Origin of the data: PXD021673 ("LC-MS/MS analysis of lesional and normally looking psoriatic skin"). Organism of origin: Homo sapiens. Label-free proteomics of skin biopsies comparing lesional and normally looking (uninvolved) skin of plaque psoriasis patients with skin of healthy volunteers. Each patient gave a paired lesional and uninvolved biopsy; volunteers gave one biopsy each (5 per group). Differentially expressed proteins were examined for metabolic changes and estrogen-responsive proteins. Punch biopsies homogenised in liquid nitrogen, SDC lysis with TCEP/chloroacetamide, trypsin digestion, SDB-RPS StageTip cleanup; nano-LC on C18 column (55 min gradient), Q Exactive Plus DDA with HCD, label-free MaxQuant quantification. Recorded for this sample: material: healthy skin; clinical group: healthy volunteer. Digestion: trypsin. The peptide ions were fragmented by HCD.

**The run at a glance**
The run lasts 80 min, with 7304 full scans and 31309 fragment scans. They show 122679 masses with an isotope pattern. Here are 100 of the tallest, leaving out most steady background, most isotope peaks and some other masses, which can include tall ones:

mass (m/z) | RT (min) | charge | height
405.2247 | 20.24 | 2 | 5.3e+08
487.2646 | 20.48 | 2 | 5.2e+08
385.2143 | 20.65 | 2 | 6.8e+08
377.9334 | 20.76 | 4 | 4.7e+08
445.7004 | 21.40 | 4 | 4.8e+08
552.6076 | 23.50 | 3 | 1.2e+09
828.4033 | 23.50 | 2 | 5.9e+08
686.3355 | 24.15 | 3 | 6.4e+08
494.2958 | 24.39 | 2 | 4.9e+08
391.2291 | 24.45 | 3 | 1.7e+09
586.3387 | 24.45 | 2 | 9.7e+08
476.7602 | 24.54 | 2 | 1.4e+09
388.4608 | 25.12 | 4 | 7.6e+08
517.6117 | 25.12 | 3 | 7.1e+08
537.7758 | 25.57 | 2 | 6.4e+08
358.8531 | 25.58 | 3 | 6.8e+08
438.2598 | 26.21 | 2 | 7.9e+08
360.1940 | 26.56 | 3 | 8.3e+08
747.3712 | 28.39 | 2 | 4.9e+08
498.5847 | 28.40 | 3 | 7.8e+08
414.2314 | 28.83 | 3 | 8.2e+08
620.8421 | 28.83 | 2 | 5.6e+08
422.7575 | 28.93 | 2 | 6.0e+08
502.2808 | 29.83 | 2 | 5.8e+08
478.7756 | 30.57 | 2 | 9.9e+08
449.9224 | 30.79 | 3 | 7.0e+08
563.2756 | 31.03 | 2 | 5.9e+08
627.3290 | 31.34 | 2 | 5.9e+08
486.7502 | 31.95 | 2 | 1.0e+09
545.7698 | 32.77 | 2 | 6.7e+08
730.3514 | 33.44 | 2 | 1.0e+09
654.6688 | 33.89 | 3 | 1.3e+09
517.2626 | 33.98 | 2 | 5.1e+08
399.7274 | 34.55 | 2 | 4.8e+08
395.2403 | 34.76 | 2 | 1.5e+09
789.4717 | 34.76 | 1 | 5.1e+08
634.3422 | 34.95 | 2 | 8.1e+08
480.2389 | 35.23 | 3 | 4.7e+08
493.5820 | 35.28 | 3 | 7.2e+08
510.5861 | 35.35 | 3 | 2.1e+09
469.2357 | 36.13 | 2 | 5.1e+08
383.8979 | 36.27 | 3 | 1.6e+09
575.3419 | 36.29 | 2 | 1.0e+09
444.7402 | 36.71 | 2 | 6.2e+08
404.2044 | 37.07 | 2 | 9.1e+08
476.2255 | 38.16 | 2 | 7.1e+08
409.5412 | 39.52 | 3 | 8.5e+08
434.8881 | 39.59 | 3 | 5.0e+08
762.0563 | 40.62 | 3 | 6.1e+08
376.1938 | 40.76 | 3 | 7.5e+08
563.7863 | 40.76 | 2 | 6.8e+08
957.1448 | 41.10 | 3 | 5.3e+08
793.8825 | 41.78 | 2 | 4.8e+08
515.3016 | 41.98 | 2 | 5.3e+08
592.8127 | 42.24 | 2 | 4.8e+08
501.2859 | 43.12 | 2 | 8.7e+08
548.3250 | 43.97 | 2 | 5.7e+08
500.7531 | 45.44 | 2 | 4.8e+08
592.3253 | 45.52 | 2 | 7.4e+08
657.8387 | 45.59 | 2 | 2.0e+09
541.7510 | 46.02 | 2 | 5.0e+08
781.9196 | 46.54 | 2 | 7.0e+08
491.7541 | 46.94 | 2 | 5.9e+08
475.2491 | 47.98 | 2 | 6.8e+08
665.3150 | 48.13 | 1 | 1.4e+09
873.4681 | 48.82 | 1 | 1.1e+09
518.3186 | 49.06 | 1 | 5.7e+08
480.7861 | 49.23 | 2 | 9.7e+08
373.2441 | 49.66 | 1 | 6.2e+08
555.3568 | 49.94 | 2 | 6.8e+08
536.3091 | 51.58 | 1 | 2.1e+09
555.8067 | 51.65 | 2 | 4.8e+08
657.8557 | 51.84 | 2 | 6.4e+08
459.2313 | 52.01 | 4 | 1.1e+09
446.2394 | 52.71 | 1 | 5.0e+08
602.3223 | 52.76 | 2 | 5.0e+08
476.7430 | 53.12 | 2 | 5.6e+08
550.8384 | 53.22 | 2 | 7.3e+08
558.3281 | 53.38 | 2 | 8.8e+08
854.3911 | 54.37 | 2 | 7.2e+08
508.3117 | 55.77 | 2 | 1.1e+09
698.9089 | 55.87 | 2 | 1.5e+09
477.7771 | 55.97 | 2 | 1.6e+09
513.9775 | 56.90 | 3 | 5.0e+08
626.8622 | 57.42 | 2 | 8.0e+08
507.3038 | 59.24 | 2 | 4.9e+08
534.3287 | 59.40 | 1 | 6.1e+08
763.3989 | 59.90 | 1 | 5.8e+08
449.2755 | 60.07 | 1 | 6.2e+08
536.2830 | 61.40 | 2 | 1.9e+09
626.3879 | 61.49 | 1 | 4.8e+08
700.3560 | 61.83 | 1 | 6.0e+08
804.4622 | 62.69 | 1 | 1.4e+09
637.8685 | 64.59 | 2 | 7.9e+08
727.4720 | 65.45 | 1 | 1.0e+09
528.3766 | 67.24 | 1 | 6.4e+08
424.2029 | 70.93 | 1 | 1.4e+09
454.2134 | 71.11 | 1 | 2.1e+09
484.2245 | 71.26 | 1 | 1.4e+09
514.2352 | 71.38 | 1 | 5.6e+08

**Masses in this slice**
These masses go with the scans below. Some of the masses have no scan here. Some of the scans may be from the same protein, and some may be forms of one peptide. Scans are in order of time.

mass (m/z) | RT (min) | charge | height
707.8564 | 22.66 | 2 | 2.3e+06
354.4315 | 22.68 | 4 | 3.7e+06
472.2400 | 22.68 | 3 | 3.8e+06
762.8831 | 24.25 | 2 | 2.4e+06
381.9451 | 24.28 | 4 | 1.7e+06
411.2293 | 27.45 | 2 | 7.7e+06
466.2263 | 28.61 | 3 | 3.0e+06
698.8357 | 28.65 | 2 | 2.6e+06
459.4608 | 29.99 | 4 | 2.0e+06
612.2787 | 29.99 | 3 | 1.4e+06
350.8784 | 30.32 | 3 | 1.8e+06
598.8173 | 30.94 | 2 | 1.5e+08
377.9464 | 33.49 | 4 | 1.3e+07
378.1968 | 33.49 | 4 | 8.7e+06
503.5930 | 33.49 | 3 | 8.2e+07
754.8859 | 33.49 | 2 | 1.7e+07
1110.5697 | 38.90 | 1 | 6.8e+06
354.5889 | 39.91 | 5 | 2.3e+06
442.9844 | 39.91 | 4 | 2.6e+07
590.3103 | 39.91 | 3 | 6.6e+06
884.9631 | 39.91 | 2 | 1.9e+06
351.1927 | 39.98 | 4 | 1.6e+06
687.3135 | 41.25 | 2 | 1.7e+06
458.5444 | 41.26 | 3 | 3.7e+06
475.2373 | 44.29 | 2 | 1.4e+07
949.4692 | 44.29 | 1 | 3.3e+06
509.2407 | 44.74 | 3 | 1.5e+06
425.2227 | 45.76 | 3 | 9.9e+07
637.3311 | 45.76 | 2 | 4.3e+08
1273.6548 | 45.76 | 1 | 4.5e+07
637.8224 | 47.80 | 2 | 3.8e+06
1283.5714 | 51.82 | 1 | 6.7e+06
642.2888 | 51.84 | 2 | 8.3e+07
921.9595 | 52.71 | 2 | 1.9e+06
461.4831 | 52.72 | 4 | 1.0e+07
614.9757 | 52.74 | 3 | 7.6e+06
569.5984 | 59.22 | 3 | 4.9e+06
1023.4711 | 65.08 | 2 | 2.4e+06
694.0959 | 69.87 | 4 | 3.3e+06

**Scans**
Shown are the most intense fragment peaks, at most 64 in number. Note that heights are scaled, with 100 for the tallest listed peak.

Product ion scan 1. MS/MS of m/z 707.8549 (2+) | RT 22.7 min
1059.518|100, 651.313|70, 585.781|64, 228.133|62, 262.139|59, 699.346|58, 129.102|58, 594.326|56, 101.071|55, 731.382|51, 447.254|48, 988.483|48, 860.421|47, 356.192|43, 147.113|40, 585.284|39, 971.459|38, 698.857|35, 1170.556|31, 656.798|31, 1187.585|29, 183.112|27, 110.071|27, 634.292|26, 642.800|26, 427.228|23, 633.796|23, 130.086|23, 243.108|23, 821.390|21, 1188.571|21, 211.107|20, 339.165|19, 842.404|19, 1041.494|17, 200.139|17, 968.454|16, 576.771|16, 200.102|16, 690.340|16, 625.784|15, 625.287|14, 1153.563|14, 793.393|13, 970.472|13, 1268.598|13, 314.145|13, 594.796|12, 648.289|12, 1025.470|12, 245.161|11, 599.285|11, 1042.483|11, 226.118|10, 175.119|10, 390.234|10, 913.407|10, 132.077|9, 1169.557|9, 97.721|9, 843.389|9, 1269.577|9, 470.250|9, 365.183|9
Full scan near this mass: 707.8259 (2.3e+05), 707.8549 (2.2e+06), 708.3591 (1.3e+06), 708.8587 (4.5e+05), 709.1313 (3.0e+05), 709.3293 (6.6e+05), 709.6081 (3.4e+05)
Marked peaks: 147.113 y1, 262.139 y2, 390.234 y3, 447.254 y4, 594.326 y5, 731.382 y6, 860.421 y7, 988.483 y8, 1059.518 y9, 1187.585 y10, 651.313 y11 2+, 228.133 b2, 356.192 b3, 427.228 b4, 821.390 b7, 968.454 b8, 1025.470 b9, 1153.563 b10, 1268.598 b11, 129.102 y1-H2O, 130.086 y1-NH3, 843.389 y7-NH3, 970.472 y8-H2O, 971.459 y8-NH3, 1042.483 y9-NH3, 1169.557 y10-H2O, 1170.556 y10-NH3, 585.284 y10-H2O 2+, 585.781 y10-NH3 2+, 642.800 y11-NH3 2+, 211.107 b2-NH3, 339.165 b3-NH3, 200.139 a2, 793.393 a7, 698.857 p-H2O 2+, 699.346 p-NH3 2+, 200.102 QA internal, 243.108 NQ internal, 314.145 NQA internal, 470.250 HFGK internal, 101.071 imm Q, 110.071 imm H
Possible peptides: {"LNQAQEHFGKDK": "99%"}
From: Serotransferrin (TF, P02787)

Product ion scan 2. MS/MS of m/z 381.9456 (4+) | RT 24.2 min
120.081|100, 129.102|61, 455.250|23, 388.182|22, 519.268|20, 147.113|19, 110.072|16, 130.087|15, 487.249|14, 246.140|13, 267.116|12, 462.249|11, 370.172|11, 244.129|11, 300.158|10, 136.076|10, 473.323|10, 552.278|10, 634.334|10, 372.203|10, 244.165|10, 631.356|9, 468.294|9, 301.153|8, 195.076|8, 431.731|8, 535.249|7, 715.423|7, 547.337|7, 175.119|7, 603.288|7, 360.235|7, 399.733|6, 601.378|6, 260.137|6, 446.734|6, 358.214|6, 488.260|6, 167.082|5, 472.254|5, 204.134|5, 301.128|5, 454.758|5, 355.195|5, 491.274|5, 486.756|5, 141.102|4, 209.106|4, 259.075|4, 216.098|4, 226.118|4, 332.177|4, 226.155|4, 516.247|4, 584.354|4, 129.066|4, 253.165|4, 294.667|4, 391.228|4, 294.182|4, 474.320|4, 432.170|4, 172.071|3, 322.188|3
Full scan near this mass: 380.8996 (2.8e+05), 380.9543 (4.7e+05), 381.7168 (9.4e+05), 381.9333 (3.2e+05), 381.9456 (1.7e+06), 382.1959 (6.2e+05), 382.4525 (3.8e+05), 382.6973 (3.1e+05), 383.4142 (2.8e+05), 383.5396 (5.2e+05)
Marked peaks: 147.113 y1, 204.134 y2, 360.235 y3, 473.323 y4, 601.378 y5, 715.423 y6, 358.214 y6 2+, 431.731 y7 2+, 244.129 b2, 388.182 b4, 535.249 b5, 129.102 y1-H2O, 130.087 y1-NH3, 584.354 y5-NH3, 399.733 y7-CH4SO 2+, 487.249 y8-NH3 2+, 226.118 b2-H2O, 370.172 b4-H2O, 120.081 imm F
Possible peptides: {"KDSGFQM(ox)NQLRGK": "99%"}
From: Serotransferrin (TF, P02787)

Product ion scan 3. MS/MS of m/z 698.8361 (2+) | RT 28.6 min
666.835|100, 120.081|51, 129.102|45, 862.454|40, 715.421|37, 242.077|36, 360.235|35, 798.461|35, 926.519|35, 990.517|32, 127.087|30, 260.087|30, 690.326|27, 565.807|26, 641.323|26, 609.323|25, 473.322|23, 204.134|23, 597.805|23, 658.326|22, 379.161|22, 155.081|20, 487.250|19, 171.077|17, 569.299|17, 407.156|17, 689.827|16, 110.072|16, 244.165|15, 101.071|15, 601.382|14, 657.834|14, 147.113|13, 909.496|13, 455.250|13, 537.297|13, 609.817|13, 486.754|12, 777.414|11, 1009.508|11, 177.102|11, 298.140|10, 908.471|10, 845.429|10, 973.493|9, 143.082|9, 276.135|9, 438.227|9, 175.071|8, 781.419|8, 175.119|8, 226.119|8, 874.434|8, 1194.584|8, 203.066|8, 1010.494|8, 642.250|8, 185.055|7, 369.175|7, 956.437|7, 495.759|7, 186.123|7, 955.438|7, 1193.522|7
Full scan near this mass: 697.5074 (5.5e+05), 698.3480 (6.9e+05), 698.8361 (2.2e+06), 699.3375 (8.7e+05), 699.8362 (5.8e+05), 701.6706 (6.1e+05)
Relative to scan 2, this peptide measures about 128.10 Da lighter. The peaks in common include that scan's y1, y2, y3, y4, y5 and y6. Moved by the same mass: scan 2's b4 to 260.087 (b3 here), b5 to 407.156 (b4 here).
Marked peaks: 147.113 y1, 204.134 y2, 360.235 y3, 473.322 y4, 601.382 y5, 715.421 y6, 862.454 y7, 990.517 y8, 495.759 y8 2+, 569.299 y9 2+, 597.805 y10 2+, 641.323 y11 2+, 203.066 b2, 260.087 b3, 407.156 b4, 129.102 y1-H2O, 186.123 y2-H2O, 798.461 y7-CH4SO, 845.429 y7-NH3, 926.519 y8-CH4SO, 973.493 y8-NH3, 487.250 y8-NH3 2+, 537.297 y9-CH4SO 2+, 565.807 y10-CH4SO 2+, 609.323 y11-CH4SO 2+, 185.055 b2-H2O, 242.077 b3-H2O, 175.071 a2, 379.161 a4, 666.835 p-CH4SO 2+, 689.827 p-H2O 2+, 690.326 p-NH3 2+, 276.135 FQ internal, 101.071 imm Q, 120.081 imm F
Possible peptides: {"DSGFQM(ox)NQLRGK": "99%"}
From: Serotransferrin (TF, P02787)

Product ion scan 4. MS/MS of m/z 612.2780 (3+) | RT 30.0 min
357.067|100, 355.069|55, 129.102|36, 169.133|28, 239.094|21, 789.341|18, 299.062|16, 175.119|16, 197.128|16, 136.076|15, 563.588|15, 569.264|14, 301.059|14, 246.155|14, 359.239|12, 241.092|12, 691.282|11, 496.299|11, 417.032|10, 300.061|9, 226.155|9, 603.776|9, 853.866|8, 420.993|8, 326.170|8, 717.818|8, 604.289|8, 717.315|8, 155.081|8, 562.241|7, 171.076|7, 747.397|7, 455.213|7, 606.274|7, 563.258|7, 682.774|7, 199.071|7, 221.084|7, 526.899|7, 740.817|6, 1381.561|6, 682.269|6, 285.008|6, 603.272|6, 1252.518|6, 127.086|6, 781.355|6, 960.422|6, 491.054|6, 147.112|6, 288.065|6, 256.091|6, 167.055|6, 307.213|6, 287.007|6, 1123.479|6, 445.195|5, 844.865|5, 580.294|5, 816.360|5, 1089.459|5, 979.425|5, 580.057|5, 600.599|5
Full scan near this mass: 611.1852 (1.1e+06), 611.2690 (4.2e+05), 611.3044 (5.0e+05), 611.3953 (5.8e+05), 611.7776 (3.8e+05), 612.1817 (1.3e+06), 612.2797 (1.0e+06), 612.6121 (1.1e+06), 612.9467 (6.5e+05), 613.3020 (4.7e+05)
Marked peaks: 175.119 y1, 246.155 y2, 359.239 y3, 496.299 y4, 1089.459 y7, 1252.518 y8, 1381.561 y9, 691.282 y9 2+, 853.866 y12 2+, 226.155 b2, 682.774 y9-NH3 2+, 844.865 y12-H2O 2+, 307.213 b3-H2O, 606.274 p-H2O 3+, 136.076 imm Y
Possible peptides: {"KPVEEYANC(gsh)HLAR": "85%", "another sequence or form": "15%"}
From: Serotransferrin (TF, P02787)

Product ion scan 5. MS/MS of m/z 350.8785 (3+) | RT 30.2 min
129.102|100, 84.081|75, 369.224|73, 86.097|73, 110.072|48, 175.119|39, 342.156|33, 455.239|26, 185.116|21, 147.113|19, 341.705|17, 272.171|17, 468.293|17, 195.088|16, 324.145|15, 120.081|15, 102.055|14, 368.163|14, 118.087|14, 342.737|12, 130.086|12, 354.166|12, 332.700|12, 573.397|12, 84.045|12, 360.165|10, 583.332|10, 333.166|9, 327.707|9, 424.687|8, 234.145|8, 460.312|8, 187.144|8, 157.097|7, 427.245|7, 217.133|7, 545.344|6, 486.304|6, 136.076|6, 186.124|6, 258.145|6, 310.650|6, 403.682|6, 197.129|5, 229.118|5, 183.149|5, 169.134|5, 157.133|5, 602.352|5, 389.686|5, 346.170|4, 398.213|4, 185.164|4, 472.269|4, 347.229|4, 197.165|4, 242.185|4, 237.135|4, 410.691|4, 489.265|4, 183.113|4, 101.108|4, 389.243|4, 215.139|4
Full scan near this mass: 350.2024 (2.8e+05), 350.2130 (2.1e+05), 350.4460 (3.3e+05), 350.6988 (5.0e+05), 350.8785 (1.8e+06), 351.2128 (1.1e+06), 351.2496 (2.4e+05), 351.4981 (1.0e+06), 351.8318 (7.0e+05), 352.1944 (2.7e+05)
Marked peaks: 175.119 y1, 272.171 y2, 369.224 y3, 185.116 y3 2+, 468.293 y4, 195.088 b2, 342.156 b3, 455.239 b4, 583.332 b5, 341.705 b6 2+, 324.145 b3-H2O, 332.700 b6-H2O 2+, 427.245 a4, 169.134 VP-CO internal, 197.129 VP internal, 242.185 LK internal, 84.081 imm K-NH3, 86.097 imm L/I, 101.108 imm K, 110.072 imm H, 120.081 imm F
Possible peptides: {"HGFLKVPPR": "99%"}
From: Serotransferrin (TF, P02787)

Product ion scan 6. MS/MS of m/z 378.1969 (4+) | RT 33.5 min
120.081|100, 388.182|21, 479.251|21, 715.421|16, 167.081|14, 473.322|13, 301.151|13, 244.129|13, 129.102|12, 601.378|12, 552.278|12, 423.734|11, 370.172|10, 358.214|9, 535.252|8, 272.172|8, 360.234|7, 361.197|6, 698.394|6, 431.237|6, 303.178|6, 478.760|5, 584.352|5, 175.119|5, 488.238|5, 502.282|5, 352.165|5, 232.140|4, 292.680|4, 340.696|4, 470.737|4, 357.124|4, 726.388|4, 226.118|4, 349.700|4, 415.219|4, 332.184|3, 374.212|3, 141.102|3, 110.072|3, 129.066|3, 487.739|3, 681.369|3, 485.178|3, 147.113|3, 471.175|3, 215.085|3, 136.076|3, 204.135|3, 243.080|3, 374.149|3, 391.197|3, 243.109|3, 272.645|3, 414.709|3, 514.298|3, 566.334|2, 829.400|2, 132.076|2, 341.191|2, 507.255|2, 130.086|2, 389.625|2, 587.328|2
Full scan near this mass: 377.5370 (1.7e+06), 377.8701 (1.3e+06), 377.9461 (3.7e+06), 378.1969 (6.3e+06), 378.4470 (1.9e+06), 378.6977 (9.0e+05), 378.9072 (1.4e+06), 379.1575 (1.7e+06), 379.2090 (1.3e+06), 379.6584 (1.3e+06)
Marked peaks: 147.113 y1, 204.135 y2, 360.234 y3, 473.322 y4, 601.378 y5, 715.421 y6, 358.214 y6 2+, 423.734 y7 2+, 244.129 b2, 388.182 b4, 535.252 b5, 129.102 y1-H2O, 130.086 y1-NH3, 584.352 y5-NH3, 292.680 y5-NH3 2+, 698.394 y6-NH3, 349.700 y6-NH3 2+, 415.219 y7-NH3 2+, 479.251 y8-NH3 2+, 226.118 b2-H2O, 370.172 b4-H2O, 507.255 a5, 243.109 NQ internal, 374.149 QMN internal, 120.081 imm F
Possible peptides: {"KDSGFQMNQLRGK with an M+1 precursor": "99%"}
From: Serotransferrin (TF, P02787)

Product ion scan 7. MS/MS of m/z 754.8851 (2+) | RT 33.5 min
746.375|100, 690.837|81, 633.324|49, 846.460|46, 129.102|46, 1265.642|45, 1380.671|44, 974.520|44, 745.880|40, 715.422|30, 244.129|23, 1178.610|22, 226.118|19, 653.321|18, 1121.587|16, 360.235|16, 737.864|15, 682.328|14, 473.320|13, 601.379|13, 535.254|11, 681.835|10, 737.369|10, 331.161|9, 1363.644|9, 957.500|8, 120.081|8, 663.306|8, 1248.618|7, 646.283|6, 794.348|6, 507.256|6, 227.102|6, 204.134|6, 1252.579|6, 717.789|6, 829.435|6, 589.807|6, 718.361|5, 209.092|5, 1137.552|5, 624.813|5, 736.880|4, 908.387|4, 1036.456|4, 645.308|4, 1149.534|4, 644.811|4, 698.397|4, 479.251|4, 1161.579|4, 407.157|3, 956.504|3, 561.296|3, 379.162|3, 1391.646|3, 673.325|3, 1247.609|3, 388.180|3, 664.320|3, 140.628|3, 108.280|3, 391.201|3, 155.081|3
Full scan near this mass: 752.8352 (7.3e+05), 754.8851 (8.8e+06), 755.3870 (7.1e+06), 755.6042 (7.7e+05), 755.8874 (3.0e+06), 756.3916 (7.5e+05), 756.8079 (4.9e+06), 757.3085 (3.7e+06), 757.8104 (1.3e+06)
Against scan 2, the neutral mass is about 16.00 Da lighter. Shared peaks include that scan's b2, b4, b5, y2, y3, y4, y5 and y6.
Marked peaks: 204.134 y2, 360.235 y3, 473.320 y4, 601.379 y5, 715.422 y6, 846.460 y7, 974.520 y8, 1121.587 y9, 561.296 y9 2+, 1178.610 y10, 589.807 y10 2+, 1265.642 y11, 633.324 y11 2+, 1380.671 y12, 690.837 y12 2+, 244.129 b2, 331.161 b3, 388.180 b4, 535.254 b5, 663.306 b6, 794.348 b7, 908.387 b8, 1036.456 b9, 1149.534 b10, 653.321 b11 2+, 681.835 b12 2+, 129.102 y1-H2O, 698.397 y6-NH3, 829.435 y7-NH3, 957.500 y8-NH3, 479.251 y8-NH3 2+, 1161.579 y10-NH3, 1248.618 y11-NH3, 624.813 y11-NH3 2+, 1363.644 y12-NH3, 682.328 y12-NH3 2+, 226.118 b2-H2O, 227.102 b2-NH3, 646.283 b6-NH3, 644.811 b11-NH3 2+, 673.325 b12-NH3 2+, 507.256 a5, 745.880 p-H2O 2+, 746.375 p-NH3 2+, 407.157 DSGF internal, 120.081 imm F, 645.308 b11-NH3 2+ isotope
Possible peptides: {"KDSGFQMNQLRGK": "99%"}
From: Serotransferrin (TF, P02787)

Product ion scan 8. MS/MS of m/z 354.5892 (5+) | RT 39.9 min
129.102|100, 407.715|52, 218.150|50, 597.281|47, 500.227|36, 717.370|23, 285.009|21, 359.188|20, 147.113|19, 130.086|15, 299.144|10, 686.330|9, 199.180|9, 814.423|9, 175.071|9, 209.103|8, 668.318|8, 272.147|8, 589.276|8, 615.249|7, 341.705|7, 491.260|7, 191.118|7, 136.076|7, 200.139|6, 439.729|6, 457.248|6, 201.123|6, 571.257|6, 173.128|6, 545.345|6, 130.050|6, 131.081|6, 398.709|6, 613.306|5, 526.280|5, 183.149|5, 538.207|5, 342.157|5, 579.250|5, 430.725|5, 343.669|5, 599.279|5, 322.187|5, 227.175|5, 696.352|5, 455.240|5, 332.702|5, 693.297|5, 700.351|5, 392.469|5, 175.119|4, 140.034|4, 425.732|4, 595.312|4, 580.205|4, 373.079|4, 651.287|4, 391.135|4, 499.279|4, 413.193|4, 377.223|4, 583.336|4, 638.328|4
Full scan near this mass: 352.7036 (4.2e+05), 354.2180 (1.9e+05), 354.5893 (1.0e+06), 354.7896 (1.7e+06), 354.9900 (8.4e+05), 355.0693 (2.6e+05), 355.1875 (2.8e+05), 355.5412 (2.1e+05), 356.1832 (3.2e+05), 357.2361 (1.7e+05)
Marked peaks: 147.113 y1, 218.150 y2, 717.370 y6, 359.188 y6 2+, 814.423 y7, 407.715 y7 2+, 272.147 y7 3+, 457.248 y8 2+, 499.279 y13 3+, 615.249 b6, 129.102 y1-H2O, 130.086 y1-NH3, 200.139 y2-H2O, 201.123 y2-NH3, 398.709 y7-H2O 2+, 175.071 a2, 342.157 HGF internal, 413.193 AHGF internal, 455.240 HGFL internal, 500.227 PRMD internal, 597.281 PPRMD internal, 668.318 PPRMDA internal
Possible peptides: {"DSAHGFLKVPPRMDAK": "90%"}
From: Serotransferrin (TF, P02787)

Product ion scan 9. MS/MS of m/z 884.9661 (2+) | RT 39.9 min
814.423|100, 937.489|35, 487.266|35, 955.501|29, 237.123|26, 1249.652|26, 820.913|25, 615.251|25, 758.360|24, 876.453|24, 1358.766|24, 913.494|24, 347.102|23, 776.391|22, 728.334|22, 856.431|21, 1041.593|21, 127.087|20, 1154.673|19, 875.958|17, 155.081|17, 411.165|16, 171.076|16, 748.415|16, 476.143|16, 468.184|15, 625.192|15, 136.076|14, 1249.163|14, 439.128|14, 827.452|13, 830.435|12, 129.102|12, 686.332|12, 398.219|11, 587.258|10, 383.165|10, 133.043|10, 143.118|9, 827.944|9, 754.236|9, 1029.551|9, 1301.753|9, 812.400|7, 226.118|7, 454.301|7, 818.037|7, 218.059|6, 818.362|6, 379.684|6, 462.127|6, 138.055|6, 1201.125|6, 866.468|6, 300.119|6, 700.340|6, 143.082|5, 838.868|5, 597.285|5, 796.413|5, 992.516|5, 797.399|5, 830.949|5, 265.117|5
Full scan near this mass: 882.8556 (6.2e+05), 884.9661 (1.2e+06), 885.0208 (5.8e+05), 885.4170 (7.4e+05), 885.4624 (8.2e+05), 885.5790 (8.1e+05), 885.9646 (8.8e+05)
Marked peaks: 814.423 y7, 913.494 y8, 1041.593 y9, 1154.673 y10, 1301.753 y11, 1358.766 y12, 748.415 y13 2+, 827.452 y15 2+, 411.165 b4, 468.184 b5, 615.251 b6, 728.334 b7, 856.431 b8, 955.501 b9, 776.391 b14 2+, 129.102 y1-H2O, 700.340 y6-NH3, 796.413 y7-H2O, 797.399 y7-NH3, 937.489 b9-H2O, 383.165 a4, 587.258 a6, 875.958 p-H2O 2+, 876.453 p-NH3 2+, 597.285 PPRMD internal
Possible peptides: {"DSAHGFLKVPPRMDAK": "99%"}
From: Serotransferrin (TF, P02787)

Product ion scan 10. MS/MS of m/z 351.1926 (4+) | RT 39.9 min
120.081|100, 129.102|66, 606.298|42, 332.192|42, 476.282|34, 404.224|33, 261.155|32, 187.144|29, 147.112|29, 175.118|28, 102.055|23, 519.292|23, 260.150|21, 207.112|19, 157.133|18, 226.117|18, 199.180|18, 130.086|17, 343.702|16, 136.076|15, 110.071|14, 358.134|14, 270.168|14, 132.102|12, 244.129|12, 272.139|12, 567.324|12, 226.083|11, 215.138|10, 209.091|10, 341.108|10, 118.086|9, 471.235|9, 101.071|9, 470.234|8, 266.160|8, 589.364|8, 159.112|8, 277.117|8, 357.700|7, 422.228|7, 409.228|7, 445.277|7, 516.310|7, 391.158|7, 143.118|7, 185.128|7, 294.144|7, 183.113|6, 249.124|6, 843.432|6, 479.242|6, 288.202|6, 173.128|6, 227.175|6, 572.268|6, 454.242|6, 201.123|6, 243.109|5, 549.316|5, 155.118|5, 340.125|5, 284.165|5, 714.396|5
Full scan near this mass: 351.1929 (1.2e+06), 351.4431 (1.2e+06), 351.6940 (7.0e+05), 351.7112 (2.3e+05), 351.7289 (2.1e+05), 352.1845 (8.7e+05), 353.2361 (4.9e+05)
Marked peaks: 147.112 y1, 261.155 y2, 332.192 y3, 445.277 y4, 266.160 b2, 454.242 b4, 567.324 b5, 284.165 b5 2+, 714.396 b6, 357.700 b6 2+, 843.432 b7, 422.228 b7 2+, 479.242 b8 2+, 129.102 y1-H2O, 130.086 y1-NH3, 244.129 y2-NH3, 549.316 b5-H2O, 470.234 b8-H2O 2+, 391.158 FEN internal, 102.055 imm E, 110.071 imm H, 120.081 imm F
Possible peptides: {"KHSTIFENLANK": "99%"}
From: Serotransferrin (TF, P02787)

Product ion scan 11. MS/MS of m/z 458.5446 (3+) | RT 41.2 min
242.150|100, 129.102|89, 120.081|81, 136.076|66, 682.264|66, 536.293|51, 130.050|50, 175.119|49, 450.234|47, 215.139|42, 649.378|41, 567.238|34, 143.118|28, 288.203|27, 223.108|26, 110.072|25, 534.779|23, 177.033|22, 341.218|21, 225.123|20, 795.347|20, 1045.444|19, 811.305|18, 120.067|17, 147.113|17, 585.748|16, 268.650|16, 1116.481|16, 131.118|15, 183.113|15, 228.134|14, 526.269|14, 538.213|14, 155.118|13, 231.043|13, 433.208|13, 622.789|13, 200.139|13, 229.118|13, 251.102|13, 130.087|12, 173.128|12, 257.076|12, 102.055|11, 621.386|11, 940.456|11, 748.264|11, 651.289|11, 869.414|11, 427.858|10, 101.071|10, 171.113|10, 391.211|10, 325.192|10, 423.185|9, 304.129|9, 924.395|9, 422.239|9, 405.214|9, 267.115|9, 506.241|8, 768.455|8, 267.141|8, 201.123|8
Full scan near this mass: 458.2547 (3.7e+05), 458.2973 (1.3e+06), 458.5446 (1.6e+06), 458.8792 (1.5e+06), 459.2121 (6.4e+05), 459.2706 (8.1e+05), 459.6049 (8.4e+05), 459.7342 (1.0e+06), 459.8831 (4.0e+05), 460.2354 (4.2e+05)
Marked peaks: 175.119 y1, 288.203 y2, 811.305 y4, 924.395 y5, 200.139 b2, 450.234 b4, 183.113 b2-NH3, 433.208 b4-NH3, 422.239 a4, 136.076 imm Y
Possible peptides: {"KASYLDC(gsh)IR": "55%", "another sequence or form": "45%"}
From: Serotransferrin (TF, P02787), if the peptide is right

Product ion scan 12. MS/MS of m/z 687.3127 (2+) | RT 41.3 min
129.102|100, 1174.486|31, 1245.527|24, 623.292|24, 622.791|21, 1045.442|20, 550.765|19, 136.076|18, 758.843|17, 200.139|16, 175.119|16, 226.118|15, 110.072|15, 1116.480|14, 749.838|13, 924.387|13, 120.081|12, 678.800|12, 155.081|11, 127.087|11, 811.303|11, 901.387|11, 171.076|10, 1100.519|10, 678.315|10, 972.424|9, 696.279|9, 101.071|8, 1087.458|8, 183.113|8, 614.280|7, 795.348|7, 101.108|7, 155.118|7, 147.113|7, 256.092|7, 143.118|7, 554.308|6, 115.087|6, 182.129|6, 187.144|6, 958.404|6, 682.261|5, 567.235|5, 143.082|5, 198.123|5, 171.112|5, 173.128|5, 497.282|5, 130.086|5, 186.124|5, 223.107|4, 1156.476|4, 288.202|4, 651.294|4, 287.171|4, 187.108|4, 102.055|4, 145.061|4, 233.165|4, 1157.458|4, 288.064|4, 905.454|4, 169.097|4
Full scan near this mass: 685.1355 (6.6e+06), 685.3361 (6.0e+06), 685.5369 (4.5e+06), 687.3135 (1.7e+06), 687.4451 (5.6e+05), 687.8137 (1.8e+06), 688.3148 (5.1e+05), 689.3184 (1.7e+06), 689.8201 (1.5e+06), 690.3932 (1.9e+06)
Marked peaks: 175.119 y1, 288.202 y2, 696.279 y3, 811.303 y4, 924.387 y5, 1087.458 y6, 1174.486 y7, 1245.527 y8, 200.139 b2, 287.171 b3, 1156.476 y7-H2O, 1157.458 y7-NH3, 182.129 b2-H2O, 183.113 b2-NH3, 101.108 a1, 678.315 p-H2O 2+, 678.800 p-NH3 2+, 136.076 imm Y
Possible peptides: {"KASYLDC(gsh)IR": "90%"}
From: Serotransferrin (TF, P02787)

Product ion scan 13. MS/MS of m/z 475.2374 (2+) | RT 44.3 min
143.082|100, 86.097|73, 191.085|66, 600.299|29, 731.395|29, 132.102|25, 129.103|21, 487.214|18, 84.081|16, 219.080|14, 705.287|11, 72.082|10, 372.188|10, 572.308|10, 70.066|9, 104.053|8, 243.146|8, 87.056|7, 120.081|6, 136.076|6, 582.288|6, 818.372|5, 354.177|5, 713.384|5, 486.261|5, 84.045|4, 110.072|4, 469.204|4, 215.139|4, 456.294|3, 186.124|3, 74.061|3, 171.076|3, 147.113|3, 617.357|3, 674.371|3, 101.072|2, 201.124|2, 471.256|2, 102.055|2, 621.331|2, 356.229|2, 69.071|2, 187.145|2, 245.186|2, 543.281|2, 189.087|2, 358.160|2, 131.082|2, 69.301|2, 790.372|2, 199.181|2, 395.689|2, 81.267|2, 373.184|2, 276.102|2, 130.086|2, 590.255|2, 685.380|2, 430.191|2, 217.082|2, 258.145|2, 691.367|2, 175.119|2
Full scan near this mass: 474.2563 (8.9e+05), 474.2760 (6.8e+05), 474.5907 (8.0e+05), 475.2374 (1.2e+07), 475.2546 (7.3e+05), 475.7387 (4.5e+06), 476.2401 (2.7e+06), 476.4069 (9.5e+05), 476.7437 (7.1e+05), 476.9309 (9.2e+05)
Marked peaks: 132.102 y1, 245.186 y2, 617.357 y5, 674.371 y6, 731.395 y7, 219.080 b2, 276.102 b3, 590.255 b6, 705.287 b7, 818.372 b8, 713.384 y7-H2O, 191.085 a2, 790.372 a8, 186.124 GK internal, 243.146 GGK internal, 258.145 KE internal, 358.160 EDL internal, 372.188 GGKE internal, 430.191 GKED internal, 84.045 imm E-H2O, 84.081 imm K-NH3, 86.097 imm L/I, 102.055 imm E, 104.053 imm M
Possible peptides: {"SMGGKEDLI": "99%"}
From: Serotransferrin (TF, P02787)

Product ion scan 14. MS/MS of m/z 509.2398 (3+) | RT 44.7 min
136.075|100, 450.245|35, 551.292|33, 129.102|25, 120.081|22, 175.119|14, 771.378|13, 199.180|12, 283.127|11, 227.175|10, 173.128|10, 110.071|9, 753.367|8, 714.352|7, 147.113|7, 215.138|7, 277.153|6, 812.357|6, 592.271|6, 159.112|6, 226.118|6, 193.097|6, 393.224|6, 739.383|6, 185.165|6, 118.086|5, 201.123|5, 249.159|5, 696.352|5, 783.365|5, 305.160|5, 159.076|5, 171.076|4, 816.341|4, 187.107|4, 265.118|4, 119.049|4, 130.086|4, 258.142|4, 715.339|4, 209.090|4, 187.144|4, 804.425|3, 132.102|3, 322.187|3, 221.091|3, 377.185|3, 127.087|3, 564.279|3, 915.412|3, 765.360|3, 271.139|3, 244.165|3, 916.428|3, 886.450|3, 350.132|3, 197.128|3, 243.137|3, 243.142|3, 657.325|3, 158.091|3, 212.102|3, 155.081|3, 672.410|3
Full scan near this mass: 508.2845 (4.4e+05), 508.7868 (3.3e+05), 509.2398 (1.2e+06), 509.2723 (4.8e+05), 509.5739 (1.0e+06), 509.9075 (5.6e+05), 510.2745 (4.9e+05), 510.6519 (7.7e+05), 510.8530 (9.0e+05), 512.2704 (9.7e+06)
Marked peaks: 175.119 y1, 322.187 y2, 393.224 y3, 450.245 y4, 551.292 y5, 714.352 y6, 771.378 y7, 243.142 b2, 592.271 b5, 812.357 b7, 158.091 y1-NH3, 305.160 y2-NH3, 696.352 y6-H2O, 753.367 y7-H2O, 377.185 y7-H2O 2+, 916.428 y8-H2O, 226.118 b2-NH3, 564.279 a5, 159.076 TG internal, 193.097 GY-CO internal, 221.091 GY internal, 258.142 KE internal, 265.118 YT internal, 350.132 EGY internal, 120.081 imm F, 136.075 imm Y
Possible peptides: {"NKEGYYGYTGAFR": "98%"}
From: Serotransferrin (TF, P02787)

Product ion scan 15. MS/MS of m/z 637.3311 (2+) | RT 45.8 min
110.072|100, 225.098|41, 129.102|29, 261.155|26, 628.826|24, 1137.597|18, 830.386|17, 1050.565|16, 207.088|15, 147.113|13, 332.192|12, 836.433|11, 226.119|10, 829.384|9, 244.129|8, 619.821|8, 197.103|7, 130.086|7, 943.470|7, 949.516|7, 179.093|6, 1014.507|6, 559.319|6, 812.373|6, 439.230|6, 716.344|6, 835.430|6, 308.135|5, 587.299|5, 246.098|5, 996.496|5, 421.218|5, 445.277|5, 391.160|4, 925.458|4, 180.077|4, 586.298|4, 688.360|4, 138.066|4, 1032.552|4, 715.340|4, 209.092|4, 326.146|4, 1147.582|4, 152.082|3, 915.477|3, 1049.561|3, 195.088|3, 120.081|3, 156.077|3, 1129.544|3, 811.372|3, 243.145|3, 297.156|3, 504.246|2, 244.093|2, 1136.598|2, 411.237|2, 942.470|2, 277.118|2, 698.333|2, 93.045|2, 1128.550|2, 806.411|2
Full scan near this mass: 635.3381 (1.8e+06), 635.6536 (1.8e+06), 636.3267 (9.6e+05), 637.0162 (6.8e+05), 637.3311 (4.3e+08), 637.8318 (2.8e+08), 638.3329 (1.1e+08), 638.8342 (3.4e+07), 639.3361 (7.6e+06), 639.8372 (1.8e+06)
Against scan 10, this peptide measures about 128.09 Da lighter. The peaks in common include that scan's y1, y2, y3 and y4. Shifted by that mass: that scan's b4 to 326.146 (b3 here), b5 to 439.230 (b4 here), b6 to 586.298 (b5 here), b7 to 715.340 (b6 here).
Marked peaks: 147.113 y1, 261.155 y2, 332.192 y3, 445.277 y4, 559.319 y5, 688.360 y6, 835.430 y7, 1049.561 y9, 1136.598 y10, 225.098 b2, 326.146 b3, 439.230 b4, 586.298 b5, 715.340 b6, 829.384 b7, 942.470 b8, 129.102 y1-H2O, 130.086 y1-NH3, 243.145 y2-H2O, 244.129 y2-NH3, 207.088 b2-H2O, 308.135 b3-H2O, 421.218 b4-H2O, 811.372 b7-H2O, 197.103 a2, 411.237 a4, 244.093 EN internal, 277.118 FE internal, 391.160 FEN internal, 504.246 IFEN internal, 110.072 imm H, 120.081 imm F
Possible peptides: {"HSTIFENLANK": "99%"}
From: Serotransferrin (TF, P02787)

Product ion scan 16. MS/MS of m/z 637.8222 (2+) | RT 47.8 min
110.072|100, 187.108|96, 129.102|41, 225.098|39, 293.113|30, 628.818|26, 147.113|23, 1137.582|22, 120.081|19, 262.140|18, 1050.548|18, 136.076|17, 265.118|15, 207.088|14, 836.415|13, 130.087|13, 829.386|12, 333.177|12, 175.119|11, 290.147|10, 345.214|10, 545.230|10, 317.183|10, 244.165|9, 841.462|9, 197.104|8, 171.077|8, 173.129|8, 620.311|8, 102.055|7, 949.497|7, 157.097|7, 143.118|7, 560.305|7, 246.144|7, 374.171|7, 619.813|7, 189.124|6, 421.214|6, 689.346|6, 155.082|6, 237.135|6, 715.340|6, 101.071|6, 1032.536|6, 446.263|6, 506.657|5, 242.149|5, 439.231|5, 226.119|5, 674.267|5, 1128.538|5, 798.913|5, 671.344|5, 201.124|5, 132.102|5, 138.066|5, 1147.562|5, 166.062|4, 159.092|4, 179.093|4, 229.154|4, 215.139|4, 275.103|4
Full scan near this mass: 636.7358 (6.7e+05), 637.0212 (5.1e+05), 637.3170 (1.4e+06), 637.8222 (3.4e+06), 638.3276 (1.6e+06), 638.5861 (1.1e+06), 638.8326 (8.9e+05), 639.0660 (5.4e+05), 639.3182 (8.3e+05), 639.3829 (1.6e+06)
Compared with scan 15, this peptide measures about 0.98 Da heavier. Shared peaks include scan 15's b2, b4, b6, b7 and y1. Moved by the same mass: scan 15's y2 to 262.140, y3 to 333.177, y4 to 446.263, y5 to 560.305, y6 to 689.346.
Marked peaks: 147.113 y1, 262.140 y2, 333.177 y3, 446.263 y4, 560.305 y5, 689.346 y6, 836.415 y7, 949.497 y8, 1050.548 y9, 1137.582 y10, 225.098 b2, 439.231 b4, 715.340 b6, 829.386 b7, 1128.538 b10, 129.102 y1-H2O, 130.087 y1-NH3, 1032.536 y9-H2O, 207.088 b2-H2O, 197.104 a2, 628.818 p-H2O 2+, 215.139 TI internal, 102.055 imm E, 110.072 imm H, 120.081 imm F
Possible peptides: {"HSTIFENLAN(deam)K": "99%"}
From: Serotransferrin (TF, P02787)

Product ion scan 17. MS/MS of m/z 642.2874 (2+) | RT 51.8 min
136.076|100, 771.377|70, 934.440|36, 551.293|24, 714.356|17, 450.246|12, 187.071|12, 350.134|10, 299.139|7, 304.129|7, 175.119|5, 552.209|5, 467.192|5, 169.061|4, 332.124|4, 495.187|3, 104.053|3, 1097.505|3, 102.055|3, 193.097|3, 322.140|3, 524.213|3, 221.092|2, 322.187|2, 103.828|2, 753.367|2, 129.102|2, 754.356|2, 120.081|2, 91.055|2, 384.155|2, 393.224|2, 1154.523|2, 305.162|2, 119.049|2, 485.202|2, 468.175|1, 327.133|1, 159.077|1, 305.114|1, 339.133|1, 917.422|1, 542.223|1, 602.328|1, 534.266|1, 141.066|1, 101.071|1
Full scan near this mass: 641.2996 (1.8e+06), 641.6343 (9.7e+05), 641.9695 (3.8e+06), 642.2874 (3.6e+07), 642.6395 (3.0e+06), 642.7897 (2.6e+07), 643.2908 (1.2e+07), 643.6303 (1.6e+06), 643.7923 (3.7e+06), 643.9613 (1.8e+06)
Against scan 14, the neutral mass is about 242.14 Da lighter. Shared peaks include scan 14's y1, y2, y3, y4, y5, y6 and y7. Shifted by that mass: that scan's b5 to 350.134 (b3 here).
Marked peaks: 175.119 y1, 322.187 y2, 393.224 y3, 450.246 y4, 551.293 y5, 714.356 y6, 771.377 y7, 934.440 y8, 1097.505 y9, 1154.523 y10, 187.071 b2, 350.134 b3, 305.162 y2-NH3, 534.266 y5-NH3, 753.367 y7-H2O, 754.356 y7-NH3, 917.422 y8-NH3, 169.061 b2-H2O, 332.124 b3-H2O, 495.187 b4-H2O, 552.209 b5-H2O, 102.055 a1, 159.077 a2, 322.140 a3, 193.097 GY-CO internal, 221.092 GY internal, 299.139 YY-CO internal, 327.133 YY internal, 384.155 GYY internal, 485.202 YGYT internal, 120.081 imm F, 136.076 imm Y
Possible peptides: {"EGYYGYTGAFR": "99%"}
From: Serotransferrin (TF, P02787)

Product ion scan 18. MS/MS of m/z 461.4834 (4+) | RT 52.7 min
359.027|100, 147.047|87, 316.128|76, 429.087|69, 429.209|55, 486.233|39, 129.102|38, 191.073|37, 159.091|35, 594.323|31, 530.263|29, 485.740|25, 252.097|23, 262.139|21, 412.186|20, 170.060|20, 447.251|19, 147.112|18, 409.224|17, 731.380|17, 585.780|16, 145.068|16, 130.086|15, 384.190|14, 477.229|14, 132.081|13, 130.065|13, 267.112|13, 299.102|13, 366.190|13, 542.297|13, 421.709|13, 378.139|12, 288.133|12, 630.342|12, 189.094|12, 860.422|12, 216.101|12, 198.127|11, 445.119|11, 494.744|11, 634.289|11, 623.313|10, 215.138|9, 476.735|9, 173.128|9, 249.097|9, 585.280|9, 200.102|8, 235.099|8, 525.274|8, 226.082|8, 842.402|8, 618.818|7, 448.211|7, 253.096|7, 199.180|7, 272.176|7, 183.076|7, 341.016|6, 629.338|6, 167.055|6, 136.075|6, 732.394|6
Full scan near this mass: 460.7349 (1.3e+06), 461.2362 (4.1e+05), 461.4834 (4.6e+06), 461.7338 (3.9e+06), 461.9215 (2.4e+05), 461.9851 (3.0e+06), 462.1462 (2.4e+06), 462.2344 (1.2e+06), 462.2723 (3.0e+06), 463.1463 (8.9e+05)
Against scan 1, this peptide measures about 428.21 Da heavier. Shared peaks include that scan's y1, y2, y4, y5, y6 and y7.
Marked peaks: 147.112 y1, 262.139 y2, 447.251 y4, 594.323 y5, 731.380 y6, 366.190 y6 2+, 860.422 y7, 494.744 y8 2+, 530.263 y9 2+, 316.128 b2, 429.209 b3, 542.297 b4, 129.102 y1-H2O, 130.086 y1-NH3, 421.709 y7-H2O 2+, 485.740 y8-H2O 2+, 486.233 y8-NH3 2+, 585.780 y10-NH3 2+, 288.133 a2, 159.091 imm W
Possible peptides: {"WELLNQAQEHFGKDK": "99%"}
From: Serotransferrin (TF, P02787)

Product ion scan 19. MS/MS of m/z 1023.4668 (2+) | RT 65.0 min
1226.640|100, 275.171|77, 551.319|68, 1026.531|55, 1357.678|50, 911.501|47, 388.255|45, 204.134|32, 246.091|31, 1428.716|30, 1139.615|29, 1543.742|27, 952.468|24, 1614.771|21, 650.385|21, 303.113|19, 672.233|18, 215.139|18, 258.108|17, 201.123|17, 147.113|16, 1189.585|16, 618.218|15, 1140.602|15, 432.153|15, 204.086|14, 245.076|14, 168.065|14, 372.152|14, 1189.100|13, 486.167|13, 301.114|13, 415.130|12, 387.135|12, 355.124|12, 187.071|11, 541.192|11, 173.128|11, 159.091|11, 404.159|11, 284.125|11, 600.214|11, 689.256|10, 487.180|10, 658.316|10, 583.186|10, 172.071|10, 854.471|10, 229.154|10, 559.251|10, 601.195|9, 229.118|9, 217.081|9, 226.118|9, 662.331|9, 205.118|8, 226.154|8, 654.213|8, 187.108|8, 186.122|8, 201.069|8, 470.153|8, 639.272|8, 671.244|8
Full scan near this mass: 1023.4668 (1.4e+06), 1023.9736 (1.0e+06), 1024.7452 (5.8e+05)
Marked peaks: 147.113 y1, 204.134 y2, 275.171 y3, 388.255 y4, 551.319 y5, 650.385 y6, 854.471 y8, 911.501 y9, 1026.531 y10, 1139.615 y11, 1226.640 y12, 1357.678 y13, 1428.716 y14, 1543.742 y15, 1614.771 y16, 246.091 b2, 303.113 b3, 432.153 b4, 618.218 b6, 689.256 b7, 186.122 y2-H2O, 187.108 y2-NH3, 415.130 b4-NH3, 486.167 b5-NH3, 600.214 b6-H2O, 601.195 b6-NH3, 671.244 b7-H2O, 672.233 b7-NH3, 404.159 a4, 172.071 NG internal, 173.128 SL-CO internal, 187.071 GE internal, 201.123 SL internal, 229.118 LD internal, 258.108 GEA internal, 301.114 NGE internal, 372.152 NGEA internal
Possible peptides: {"MNGEADAMSLDGGFVYIAGK": "99%"}
From: Serotransferrin (TF, P02787)

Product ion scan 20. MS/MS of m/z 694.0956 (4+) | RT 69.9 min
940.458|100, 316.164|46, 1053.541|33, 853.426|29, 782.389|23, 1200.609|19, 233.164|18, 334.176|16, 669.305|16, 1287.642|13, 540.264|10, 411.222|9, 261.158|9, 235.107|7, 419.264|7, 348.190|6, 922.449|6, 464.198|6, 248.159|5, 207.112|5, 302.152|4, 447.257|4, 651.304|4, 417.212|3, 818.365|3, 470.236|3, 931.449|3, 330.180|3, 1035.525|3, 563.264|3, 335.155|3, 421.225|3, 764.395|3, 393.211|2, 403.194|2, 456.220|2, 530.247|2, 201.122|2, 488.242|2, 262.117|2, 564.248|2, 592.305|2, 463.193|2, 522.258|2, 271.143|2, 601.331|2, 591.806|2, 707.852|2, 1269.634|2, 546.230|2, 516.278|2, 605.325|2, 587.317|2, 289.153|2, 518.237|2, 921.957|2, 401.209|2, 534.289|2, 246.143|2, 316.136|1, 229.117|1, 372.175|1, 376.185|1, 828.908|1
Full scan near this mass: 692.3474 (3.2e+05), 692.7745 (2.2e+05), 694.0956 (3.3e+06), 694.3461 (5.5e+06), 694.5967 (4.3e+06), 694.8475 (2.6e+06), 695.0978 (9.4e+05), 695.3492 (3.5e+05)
Marked peaks: 447.257 y4, 651.304 y11 2+, 707.852 y12 2+, 764.395 y13 2+, 828.908 y14 2+, 921.957 y15 2+, 818.365 b8, 931.449 b9, 289.153 y5-NH3 2+, 1269.634 y22-NH3 2+
Possible peptides: {"SMGGKEDLIWELLNQAQEHFGKDK": "90%"}
From: Serotransferrin (TF, P02787)
Apparently also in the isolation window: VSFLSALEEYTK, 2+, precursor 693.86. Ions: 248.159 y2, 334.176 b3, 411.222 y3, 534.289 b5, 540.264 y4, 605.325 b6, 669.305 y5, 782.389 y6, 853.426 y7, 940.458 y8, 1053.541 y9, 1200.609 y10, 1287.642 y11

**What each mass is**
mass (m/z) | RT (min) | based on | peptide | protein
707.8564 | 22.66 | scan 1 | LNQAQEHFGKDK | TF
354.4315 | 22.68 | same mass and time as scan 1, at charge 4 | LNQAQEHFGKDK | TF
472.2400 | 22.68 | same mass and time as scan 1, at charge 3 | LNQAQEHFGKDK | TF
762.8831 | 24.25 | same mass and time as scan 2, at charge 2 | KDSGFQM(ox)NQLRGK | TF
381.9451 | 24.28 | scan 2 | KDSGFQM(ox)NQLRGK | TF
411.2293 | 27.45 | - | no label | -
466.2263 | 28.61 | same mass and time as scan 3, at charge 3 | DSGFQM(ox)NQLRGK | TF
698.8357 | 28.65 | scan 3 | DSGFQM(ox)NQLRGK | TF
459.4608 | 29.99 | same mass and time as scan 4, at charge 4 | KPVEEYANC(gsh)HLAR | TF
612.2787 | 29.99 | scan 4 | KPVEEYANC(gsh)HLAR | TF
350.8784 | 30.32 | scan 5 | HGFLKVPPR | TF
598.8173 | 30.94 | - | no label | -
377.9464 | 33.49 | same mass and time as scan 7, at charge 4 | KDSGFQMNQLRGK | TF
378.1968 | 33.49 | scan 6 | KDSGFQMNQLRGK with an M+1 precursor | TF
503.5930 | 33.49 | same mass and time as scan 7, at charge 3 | KDSGFQMNQLRGK | TF
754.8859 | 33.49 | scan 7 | KDSGFQMNQLRGK | TF
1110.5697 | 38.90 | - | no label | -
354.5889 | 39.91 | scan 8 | DSAHGFLKVPPRMDAK | TF
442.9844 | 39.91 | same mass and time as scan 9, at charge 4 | DSAHGFLKVPPRMDAK | TF
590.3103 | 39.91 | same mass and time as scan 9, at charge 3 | DSAHGFLKVPPRMDAK | TF
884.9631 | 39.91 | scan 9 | DSAHGFLKVPPRMDAK | TF
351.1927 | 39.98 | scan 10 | KHSTIFENLANK | TF
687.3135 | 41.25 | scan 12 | KASYLDC(gsh)IR | TF
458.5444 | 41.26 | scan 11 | KASYLDC(gsh)IR (uncertain) | TF, if the peptide is right
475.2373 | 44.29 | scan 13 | SMGGKEDLI | TF
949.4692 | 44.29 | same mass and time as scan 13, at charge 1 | SMGGKEDLI | TF
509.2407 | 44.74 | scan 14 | NKEGYYGYTGAFR | TF
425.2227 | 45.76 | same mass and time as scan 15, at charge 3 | HSTIFENLANK | TF
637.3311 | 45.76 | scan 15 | HSTIFENLANK | TF
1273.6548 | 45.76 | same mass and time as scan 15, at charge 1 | HSTIFENLANK | TF
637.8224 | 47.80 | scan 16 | HSTIFENLAN(deam)K | TF
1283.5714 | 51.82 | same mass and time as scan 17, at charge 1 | EGYYGYTGAFR | TF
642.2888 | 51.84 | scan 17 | EGYYGYTGAFR | TF
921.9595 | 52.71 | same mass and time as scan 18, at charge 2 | WELLNQAQEHFGKDK | TF
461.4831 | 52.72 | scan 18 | WELLNQAQEHFGKDK | TF
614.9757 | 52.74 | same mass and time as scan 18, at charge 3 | WELLNQAQEHFGKDK | TF
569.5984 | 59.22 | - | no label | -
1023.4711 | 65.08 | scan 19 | MNGEADAMSLDGGFVYIAGK | TF
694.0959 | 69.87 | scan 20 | SMGGKEDLIWELLNQAQEHFGKDK | TF

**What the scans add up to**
- Scans 1, 2, 3, 4, 5, 6, 7, 8, 9, 10, 12, 13, 14, 15, 16, 17, 18, 19 and 20: 15 peptides of Serotransferrin (TF, P02787). These scans cover residues 61-69, 122-134, 225-236, 274-297, 316-331, 401-420, 529-541 and 588-600 of its 698 residues. Scan 11 may belong here too.